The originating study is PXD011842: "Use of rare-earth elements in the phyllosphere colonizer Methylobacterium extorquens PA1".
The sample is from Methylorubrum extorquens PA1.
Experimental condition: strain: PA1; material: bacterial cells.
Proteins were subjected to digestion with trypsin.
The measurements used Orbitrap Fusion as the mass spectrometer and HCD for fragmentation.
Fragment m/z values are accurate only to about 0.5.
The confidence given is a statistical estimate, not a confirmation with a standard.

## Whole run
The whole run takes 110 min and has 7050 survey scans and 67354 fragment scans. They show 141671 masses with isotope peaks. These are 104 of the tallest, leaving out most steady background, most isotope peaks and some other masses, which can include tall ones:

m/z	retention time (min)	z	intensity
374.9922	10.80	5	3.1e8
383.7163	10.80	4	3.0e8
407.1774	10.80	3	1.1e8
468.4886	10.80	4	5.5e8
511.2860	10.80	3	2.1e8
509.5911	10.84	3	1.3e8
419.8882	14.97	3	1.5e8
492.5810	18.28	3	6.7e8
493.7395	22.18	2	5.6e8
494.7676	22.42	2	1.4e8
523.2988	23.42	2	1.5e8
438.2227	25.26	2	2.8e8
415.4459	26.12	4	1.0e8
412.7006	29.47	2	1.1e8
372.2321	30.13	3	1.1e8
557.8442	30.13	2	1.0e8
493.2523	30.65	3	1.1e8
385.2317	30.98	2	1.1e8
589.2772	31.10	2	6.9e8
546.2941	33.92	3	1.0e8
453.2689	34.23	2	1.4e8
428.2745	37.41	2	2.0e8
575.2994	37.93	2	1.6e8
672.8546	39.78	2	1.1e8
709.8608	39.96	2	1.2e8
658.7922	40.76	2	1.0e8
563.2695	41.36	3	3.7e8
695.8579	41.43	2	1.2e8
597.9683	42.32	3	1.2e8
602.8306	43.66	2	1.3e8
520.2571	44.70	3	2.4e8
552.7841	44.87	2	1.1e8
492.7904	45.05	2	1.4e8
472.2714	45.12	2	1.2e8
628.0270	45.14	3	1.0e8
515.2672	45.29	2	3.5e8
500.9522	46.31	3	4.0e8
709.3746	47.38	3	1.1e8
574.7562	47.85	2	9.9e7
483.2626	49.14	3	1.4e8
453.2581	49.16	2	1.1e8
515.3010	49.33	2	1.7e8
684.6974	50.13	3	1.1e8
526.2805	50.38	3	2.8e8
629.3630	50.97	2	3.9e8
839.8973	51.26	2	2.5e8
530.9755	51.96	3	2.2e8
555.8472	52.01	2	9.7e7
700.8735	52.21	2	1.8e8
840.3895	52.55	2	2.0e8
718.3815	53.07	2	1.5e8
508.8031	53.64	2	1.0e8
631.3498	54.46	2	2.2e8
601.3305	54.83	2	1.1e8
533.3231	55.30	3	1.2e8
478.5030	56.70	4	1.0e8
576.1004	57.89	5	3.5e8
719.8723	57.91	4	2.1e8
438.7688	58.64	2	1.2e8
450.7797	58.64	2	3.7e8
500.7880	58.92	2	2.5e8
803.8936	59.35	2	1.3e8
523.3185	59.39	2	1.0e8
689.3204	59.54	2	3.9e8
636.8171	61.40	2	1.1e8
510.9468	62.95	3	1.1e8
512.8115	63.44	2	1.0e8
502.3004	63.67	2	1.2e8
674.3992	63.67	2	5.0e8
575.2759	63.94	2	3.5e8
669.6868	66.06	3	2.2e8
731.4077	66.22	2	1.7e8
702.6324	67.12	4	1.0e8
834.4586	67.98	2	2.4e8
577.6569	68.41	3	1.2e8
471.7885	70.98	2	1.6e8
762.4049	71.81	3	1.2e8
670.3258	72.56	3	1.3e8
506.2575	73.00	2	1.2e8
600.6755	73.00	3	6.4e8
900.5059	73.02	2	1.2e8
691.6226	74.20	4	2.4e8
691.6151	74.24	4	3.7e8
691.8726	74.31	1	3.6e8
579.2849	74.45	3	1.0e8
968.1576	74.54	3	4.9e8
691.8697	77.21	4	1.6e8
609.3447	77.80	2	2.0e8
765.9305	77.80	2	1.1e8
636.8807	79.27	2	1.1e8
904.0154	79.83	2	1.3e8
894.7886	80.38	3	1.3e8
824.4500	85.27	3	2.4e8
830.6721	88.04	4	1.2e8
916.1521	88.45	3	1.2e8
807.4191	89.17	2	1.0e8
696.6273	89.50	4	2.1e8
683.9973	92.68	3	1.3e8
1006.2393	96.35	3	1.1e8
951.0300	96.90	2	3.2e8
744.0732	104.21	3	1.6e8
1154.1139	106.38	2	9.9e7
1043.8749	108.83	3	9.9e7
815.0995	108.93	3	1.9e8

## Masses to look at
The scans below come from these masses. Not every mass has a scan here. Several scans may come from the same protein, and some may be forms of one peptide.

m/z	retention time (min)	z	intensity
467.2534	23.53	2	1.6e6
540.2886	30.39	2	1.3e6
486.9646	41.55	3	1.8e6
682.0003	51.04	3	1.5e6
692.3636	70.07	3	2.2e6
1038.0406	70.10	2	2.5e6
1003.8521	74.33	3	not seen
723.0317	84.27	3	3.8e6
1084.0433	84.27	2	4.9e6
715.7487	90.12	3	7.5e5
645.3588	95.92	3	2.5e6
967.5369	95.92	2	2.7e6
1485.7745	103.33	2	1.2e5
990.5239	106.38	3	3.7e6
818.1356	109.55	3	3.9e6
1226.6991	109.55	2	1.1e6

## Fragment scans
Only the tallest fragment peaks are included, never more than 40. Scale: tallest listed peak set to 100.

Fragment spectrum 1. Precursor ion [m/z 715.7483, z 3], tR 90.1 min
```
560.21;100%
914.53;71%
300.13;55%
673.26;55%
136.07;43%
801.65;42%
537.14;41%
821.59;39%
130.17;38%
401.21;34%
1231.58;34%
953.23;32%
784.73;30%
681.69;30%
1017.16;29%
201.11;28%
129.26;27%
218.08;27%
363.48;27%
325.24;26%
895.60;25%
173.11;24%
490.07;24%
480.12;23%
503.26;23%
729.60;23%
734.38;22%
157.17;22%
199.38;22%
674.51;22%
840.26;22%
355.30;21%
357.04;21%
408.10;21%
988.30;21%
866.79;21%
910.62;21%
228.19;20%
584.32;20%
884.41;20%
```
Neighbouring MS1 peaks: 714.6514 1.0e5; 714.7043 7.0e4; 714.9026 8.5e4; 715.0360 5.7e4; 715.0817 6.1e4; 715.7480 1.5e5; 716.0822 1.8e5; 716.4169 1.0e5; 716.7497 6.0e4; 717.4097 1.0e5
Peak annotations: y2 = 218.08, y5 = 560.21, y6 = 673.26, y7 = 801.65, y7++ = 401.21, y8 = 914.53, b3++ = 157.17, b9++ = 503.26, b11 = 1231.58, y2-NH3 = 201.11, Imm-Y = 136.07
Sequence: AKLAEQYNSLLIQITQLAK
Conf.: high

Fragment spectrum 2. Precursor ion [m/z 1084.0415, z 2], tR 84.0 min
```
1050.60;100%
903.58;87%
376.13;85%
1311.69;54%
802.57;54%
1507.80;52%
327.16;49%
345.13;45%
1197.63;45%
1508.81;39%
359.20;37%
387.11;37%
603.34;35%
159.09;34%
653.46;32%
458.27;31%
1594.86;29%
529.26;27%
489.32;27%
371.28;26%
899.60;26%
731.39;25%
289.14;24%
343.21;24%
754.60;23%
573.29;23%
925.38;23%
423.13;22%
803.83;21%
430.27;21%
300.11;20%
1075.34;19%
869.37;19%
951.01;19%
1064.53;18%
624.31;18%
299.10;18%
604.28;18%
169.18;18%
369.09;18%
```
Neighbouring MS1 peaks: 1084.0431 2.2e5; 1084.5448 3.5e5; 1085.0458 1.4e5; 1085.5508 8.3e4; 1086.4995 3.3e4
Peak annotations: y2 = 289.14, y3 = 376.13, y4 = 489.32, y5 = 603.34, y6 = 731.39, y7 = 802.57, y8 = 903.58, y9 = 1050.60, y10 = 1197.63, y11 = 1311.69, y13 = 1507.80, y13++ = 754.60, y14 = 1594.86, b4 = 345.13, b5 = 458.27, b6 = 573.29, y3-NH3 = 359.20, b2-H2O = 169.18, b4-H2O = 327.16, a2 = 159.09, a5 = 430.27, p-H2O++ = 1075.34, y5 13C = 604.28, y13 13C = 1508.81
Sequence: VSSALDSPVNFFTAQNLSNR
Conf.: very high

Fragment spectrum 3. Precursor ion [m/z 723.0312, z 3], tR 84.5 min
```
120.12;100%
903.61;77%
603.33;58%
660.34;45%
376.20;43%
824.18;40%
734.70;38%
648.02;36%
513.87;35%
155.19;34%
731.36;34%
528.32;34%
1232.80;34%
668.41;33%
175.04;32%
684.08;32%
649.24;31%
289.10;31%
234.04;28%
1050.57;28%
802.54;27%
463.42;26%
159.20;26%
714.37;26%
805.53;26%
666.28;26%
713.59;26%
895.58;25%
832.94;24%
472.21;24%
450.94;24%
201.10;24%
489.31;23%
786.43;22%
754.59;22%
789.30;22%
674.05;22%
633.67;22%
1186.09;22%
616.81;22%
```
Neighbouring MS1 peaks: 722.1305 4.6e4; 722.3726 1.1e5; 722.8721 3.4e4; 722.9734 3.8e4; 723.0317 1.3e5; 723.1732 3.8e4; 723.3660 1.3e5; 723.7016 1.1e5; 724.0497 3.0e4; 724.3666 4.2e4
Same neutral mass as scan 2, in a different charge state and at about the same time. Shared peaks include that scan's y3, y4, y5, y6, y7, y8, y9 and y13++.
Peak annotations: y1 = 175.04, y2 = 289.10, y3 = 376.20, y4 = 489.31, y5 = 603.33, y6 = 731.36, y7 = 802.54, y8 = 903.61, y9 = 1050.57, y13++ = 754.59, b7 = 660.34, y4-NH3 = 472.21, y6-NH3 = 714.37, a2 = 159.20, Imm-F = 120.12
Sequence: VSSALDSPVNFFTAQNLSNR
Conf.: very high

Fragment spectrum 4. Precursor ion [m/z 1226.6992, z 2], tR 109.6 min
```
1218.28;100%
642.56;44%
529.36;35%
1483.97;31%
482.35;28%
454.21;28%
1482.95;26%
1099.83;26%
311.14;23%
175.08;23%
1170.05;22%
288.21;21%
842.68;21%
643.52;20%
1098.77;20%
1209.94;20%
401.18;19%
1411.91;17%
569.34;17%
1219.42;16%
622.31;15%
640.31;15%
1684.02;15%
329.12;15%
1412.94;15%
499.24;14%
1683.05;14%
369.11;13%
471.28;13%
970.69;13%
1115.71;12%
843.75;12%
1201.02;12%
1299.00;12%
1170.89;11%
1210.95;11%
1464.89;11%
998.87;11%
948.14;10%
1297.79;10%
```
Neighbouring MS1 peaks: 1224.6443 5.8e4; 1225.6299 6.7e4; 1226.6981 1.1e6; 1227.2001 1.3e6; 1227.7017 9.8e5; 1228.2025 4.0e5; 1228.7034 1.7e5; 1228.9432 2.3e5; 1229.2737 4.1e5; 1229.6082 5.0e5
Peak annotations: y1 = 175.08, y2 = 288.21, y3 = 401.18, y4 = 529.36, y5 = 642.56, y7 = 842.68, y9 = 1098.77, y10 = 1170.05, y11 = 1297.79, y12 = 1411.91, y15 = 1683.05, b3 = 329.12, b5 = 499.24, b3-H2O = 311.14, b4-NH3 = 369.11, b5-NH3 = 482.35, b6-NH3 = 569.34, b7-NH3 = 640.31, a5 = 471.28, b10 or y8 = 970.69, b15-H2O or y13-H2O = 1464.89, y13 or b15 = 1482.95, y5 13C = 643.52, y7 13C = 843.75, y10 13C = 1170.89, y12 13C = 1412.94, y15 13C = 1684.02
Sequence: QSLGISALSLANQAQQSILQLLR
Conf.: very high

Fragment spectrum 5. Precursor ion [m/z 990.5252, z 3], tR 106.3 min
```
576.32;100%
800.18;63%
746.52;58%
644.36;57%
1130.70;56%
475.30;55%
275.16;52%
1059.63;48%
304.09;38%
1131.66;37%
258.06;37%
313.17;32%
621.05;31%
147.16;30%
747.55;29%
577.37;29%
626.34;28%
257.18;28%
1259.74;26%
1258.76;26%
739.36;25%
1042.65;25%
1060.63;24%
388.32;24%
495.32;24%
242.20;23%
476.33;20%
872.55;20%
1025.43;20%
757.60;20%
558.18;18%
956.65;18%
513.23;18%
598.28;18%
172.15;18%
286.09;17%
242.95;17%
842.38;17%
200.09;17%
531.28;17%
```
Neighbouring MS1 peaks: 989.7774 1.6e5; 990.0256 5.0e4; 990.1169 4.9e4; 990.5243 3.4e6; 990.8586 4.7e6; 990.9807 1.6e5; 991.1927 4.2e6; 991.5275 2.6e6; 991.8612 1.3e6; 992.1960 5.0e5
Peak annotations: y1 = 147.16, y2 = 275.16, y3 = 388.32, y4 = 475.30, y5 = 576.32, y7 = 746.52, y10 = 1059.63, y11 = 1130.70, y12 = 1258.76, b3 = 304.09, b6 = 531.28, b7 = 644.36, b8 = 757.60, b9 = 872.55, b17++ = 800.18, y2-H2O = 257.18, b3-H2O = 286.09, b6-H2O = 513.23, b7-H2O = 626.34, b8-H2O = 739.36, b11 or y10-NH3 = 1042.65, y4 13C = 476.33, y5 13C = 577.37, y7 13C = 747.55, y10 13C = 1060.63, y11 13C = 1131.66
Sequence: STDLGGLLDGISNGVQAIQAANQGITSIQK
Conf.: very high

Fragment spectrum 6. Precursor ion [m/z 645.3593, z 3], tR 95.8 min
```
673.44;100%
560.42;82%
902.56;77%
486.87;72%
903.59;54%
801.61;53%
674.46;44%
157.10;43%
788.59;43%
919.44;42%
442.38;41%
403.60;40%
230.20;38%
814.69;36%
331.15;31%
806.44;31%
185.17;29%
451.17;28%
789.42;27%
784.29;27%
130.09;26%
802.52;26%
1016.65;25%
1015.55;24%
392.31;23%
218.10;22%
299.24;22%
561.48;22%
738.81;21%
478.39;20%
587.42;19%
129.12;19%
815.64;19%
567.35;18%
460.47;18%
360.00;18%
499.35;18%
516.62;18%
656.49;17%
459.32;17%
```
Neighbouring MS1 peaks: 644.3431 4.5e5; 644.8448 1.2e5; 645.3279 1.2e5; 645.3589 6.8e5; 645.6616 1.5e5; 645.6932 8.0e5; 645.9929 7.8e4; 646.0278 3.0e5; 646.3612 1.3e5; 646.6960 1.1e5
Peak annotations: y2 = 218.10, y3 = 331.15, y4 = 459.32, y4++ = 230.20, y5 = 560.42, y6 = 673.44, y7 = 801.61, y8 = 902.56, y9 = 1015.55, b2 = 185.17, b7 = 806.44, b8 = 919.44, b8++ = 460.47, b9++ = 516.62, b10++ = 567.35, y1-H2O = 129.12, y1-NH3 = 130.09, y9-H2O++ = 499.35, a2 = 157.10, y12-H2O++ or y6-NH3 = 656.49, y5 13C = 561.48, y6 13C = 674.46, y8 13C = 903.59
Sequence: LAEQYNSLLTQITQLAK
Conf.: very high

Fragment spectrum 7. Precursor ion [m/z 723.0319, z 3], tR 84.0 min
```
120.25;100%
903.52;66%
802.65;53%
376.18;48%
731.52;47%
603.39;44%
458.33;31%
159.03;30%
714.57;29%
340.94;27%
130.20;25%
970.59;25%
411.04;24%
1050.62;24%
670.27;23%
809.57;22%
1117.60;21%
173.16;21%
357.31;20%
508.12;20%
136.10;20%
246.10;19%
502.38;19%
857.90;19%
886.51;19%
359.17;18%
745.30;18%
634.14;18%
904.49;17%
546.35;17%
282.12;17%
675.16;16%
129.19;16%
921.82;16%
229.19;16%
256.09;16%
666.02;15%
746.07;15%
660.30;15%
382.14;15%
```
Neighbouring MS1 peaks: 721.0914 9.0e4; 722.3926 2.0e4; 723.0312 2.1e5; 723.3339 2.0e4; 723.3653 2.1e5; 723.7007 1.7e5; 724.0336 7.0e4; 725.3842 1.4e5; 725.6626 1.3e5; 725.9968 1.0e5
The same precursor as scan 3 and at about the same time. The peaks in common include scan 3's b7, y3, y5, y6, y7, y8 and y9.
Peak annotations: y3 = 376.18, y5 = 603.39, y6 = 731.52, y7 = 802.65, y8 = 903.52, y9 = 1050.62, b4++ = 173.16, b5 = 458.33, b7 = 660.30, b10 = 970.59, b11 = 1117.60, y3-NH3 = 359.17, y8-NH3 = 886.51, Imm-F = 120.25, y8 13C = 904.49
Sequence: VSSALDSPVNFFTAQNLSNR
Conf.: high

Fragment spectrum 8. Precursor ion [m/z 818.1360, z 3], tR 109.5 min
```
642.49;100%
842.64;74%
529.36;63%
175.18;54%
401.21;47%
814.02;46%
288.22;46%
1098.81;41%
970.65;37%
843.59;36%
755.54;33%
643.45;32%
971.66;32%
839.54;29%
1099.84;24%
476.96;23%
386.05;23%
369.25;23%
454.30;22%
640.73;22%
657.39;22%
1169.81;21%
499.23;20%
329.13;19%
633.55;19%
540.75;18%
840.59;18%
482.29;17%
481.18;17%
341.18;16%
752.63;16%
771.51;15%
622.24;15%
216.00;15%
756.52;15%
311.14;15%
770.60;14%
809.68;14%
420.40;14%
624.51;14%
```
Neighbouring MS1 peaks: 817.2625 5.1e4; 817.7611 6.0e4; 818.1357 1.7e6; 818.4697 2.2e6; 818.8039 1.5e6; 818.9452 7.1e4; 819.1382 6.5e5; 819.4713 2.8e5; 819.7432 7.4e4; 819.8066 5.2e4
The same neutral mass as scan 4, at another charge and at about the same time. The peaks in common include that scan's y1, y2, y3, y4, y5, y7, y9 and y10.
Peak annotations: y1 = 175.18, y2 = 288.22, y3 = 401.21, y4 = 529.36, y5 = 642.49, y6 = 755.54, y7 = 842.64, y8 = 970.65, y9 = 1098.81, y10 = 1169.81, b2 = 216.00, b3 = 329.13, b5 = 499.23, b7 = 657.39, b8 = 770.60, y5-H2O = 624.51, b3-H2O = 311.14, b4-NH3 = 369.25, b5-H2O = 481.18, b5-NH3 = 482.29, b9-H2O = 839.54, b13-H2O++ = 633.55, b4 or b8++ = 386.05, y5 13C = 643.45, y6 13C = 756.52, b9-H2O 13C = 840.59, y7 13C = 843.59, y9 13C = 1099.84
Sequence: QSLGISALSLANQAQQSILQLLR
Conf.: very high

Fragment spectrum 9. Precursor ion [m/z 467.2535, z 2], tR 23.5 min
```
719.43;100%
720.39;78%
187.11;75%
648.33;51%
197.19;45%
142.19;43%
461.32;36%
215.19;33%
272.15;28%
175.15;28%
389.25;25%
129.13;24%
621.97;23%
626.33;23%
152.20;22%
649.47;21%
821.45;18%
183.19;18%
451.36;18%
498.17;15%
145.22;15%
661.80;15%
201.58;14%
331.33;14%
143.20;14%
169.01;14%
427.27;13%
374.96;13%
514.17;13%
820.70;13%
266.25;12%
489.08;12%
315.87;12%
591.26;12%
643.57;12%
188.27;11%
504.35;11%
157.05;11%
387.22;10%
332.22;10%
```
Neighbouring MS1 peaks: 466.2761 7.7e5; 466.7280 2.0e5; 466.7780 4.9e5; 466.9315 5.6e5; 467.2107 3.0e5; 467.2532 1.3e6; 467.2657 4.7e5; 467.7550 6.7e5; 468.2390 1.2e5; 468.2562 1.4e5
Peak annotations: y1 = 175.15, y3 = 389.25, y4 = 504.35, y5 = 591.26, y6 = 648.33, y7 = 719.43, b2 = 215.19, y1-H2O = 157.05, b2-H2O = 197.19, a2 = 187.11, y6 13C = 649.47
Sequence: LTAGSDTLR
Conf.: very high

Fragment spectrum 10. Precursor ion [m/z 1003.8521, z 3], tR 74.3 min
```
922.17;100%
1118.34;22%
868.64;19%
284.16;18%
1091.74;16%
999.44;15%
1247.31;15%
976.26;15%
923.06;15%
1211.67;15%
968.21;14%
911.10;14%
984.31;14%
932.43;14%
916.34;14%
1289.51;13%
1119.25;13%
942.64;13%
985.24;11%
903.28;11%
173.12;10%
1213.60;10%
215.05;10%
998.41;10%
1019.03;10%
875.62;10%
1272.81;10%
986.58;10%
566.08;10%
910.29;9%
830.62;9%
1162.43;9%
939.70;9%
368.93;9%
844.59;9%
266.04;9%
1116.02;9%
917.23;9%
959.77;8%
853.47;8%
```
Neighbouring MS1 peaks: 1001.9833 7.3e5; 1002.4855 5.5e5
Peak annotations: y8 = 875.62, y9 = 976.26, y10 = 1091.74, y17++ = 911.10, y22++ = 1118.34, y23++ = 1162.43, b2 = 215.05, b19++ = 903.28, b3-H2O = 284.16
Sequence: LTSITGNSGATAN(+0.98)GQGNFLLDTDIKGTLTK
Conf.: moderate
Other possibilities: LTSITGN(+0.98)SGATANGQGNFLLDTDIKGTLTK [very low]
Same sequence; the site is what is uncertain.

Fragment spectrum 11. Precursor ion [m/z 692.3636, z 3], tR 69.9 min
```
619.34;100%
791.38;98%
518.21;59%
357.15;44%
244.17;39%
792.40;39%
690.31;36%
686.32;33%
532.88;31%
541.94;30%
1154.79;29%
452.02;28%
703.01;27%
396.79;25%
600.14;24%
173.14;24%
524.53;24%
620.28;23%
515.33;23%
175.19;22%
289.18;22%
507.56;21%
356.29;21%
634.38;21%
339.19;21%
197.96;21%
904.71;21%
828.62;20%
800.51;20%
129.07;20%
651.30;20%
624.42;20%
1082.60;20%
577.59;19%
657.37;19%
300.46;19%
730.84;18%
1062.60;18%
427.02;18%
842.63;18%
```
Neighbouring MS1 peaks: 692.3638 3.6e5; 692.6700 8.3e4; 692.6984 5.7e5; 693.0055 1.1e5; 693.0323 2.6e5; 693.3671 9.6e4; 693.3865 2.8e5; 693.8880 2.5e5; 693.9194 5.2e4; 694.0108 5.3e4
Peak annotations: y1 = 175.19, y2 = 289.18, y4 = 518.21, y5 = 619.34, y6 = 690.31, y7 = 791.38, y10 = 1062.60, b3 = 356.29, b9++ = 507.56, b3-NH3 = 339.19, b10-H2O = 1082.60, b10-H2O++ = 541.94, b11-H2O++ = 577.59, p-H2O+++ = 686.32, y5 13C = 620.28, y7 13C = 792.40
Sequence: QNLLSLQDTSALTATTQNR
Conf.: very high

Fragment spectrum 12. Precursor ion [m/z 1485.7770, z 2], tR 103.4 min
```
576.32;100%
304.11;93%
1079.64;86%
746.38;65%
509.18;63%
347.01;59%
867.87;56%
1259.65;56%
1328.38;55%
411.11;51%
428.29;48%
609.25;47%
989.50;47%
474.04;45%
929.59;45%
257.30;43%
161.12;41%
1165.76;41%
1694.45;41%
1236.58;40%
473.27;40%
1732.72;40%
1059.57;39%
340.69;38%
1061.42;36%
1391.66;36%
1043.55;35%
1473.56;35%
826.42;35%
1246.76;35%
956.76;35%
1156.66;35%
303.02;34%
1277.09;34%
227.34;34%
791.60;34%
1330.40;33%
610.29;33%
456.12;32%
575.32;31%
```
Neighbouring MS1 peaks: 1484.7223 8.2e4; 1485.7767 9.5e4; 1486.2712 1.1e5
Peak annotations: y5 = 576.32, y7 = 746.38, y9 = 989.50, y12 = 1259.65, y28++ = 1391.66, b3 = 304.11, b10 = 929.59, b5-H2O = 456.12, a2 = 161.12
Sequence: STDLGGLLDGISNGVQAIQAAN(+0.98)QGITSIQK
Conf.: very low
Other possibilities: STDLGGLLDGISNGVQAIQAANQ(+0.98)GITSIQK [very low]; STDLGGLLDGISNGVQAIQ(+0.98)AANQGITSIQK [very low]; STDLGGLLDGISN(+0.98)GVQAIQAANQGITSIQK [very low]
Same sequence; the site is what is uncertain.

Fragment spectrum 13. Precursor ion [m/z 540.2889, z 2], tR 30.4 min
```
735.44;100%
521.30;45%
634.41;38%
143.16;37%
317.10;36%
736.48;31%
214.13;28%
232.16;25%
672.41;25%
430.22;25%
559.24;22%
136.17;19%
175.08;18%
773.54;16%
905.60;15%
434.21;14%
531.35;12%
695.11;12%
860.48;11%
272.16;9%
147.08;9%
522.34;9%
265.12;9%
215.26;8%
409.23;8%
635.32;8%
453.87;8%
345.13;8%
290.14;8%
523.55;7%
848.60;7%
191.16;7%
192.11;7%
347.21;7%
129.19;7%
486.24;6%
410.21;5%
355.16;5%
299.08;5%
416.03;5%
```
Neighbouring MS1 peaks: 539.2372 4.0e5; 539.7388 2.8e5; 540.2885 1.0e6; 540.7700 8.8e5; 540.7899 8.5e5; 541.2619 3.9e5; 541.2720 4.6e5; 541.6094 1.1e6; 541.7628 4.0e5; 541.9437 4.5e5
Peak annotations: y3 = 347.21, y4 = 434.21, y5 = 521.30, y6 = 634.41, y7 = 735.44, y8 = 848.60, y9 = 905.60, b3 = 232.16, b4 = 345.13, b6 = 559.24, b3-H2O = 214.13, a2 = 147.08, b2 or y1 = 175.08, y5 13C = 522.34, y6 13C = 635.32, y7 13C = 736.48
Sequence: SSGITLSSATR
Conf.: very high

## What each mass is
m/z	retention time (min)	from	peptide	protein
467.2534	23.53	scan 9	LTAGSDTLR	a variant or close relative of Flagellin (B7KRS6)
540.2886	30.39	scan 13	SSGITLSSATR	Flagellin (B7KRS6)
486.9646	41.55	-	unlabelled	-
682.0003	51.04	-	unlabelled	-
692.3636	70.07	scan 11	QNLLSLQDTSALTATTQNR	Flagellin (B7KRS6)
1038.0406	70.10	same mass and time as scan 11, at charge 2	QNLLSLQDTSALTATTQNR	Flagellin (B7KRS6)
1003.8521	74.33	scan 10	LTSITGNSGATAN(+0.98)GQGNFLLDTDIKGTLTK (site uncertain)	Flagellin (B7KRS6)
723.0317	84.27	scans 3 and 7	VSSALDSPVNFFTAQNLSNR	Flagellin (B7KRS6)
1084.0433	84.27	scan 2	VSSALDSPVNFFTAQNLSNR	Flagellin (B7KRS6)
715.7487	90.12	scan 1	AKLAEQYNSLLIQITQLAK	a variant or close relative of Flagellin (B7KRS6)
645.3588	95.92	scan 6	LAEQYNSLLTQITQLAK	Flagellin (B7KRS6)
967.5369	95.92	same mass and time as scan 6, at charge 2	LAEQYNSLLTQITQLAK	Flagellin (B7KRS6)
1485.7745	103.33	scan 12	STDLGGLLDGISNGVQAIQAAN(+0.98)QGITSIQK (only a guess)	Flagellin (B7KRS6), if the peptide is right
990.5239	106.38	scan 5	STDLGGLLDGISNGVQAIQAANQGITSIQK	Flagellin (B7KRS6)
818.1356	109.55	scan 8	QSLGISALSLANQAQQSILQLLR	a variant or close relative of Flagellin (B7KRS6)
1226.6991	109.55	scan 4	QSLGISALSLANQAQQSILQLLR	a variant or close relative of Flagellin (B7KRS6)

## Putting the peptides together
- Scans 1, 2, 3, 4, 5, 6, 7, 8, 9, 10, 11 and 13: 9 peptides of Flagellin (Mchl_1408, B7KRS6, Methylorubrum extorquens) or of its close relatives. Scan 12 may belong here too.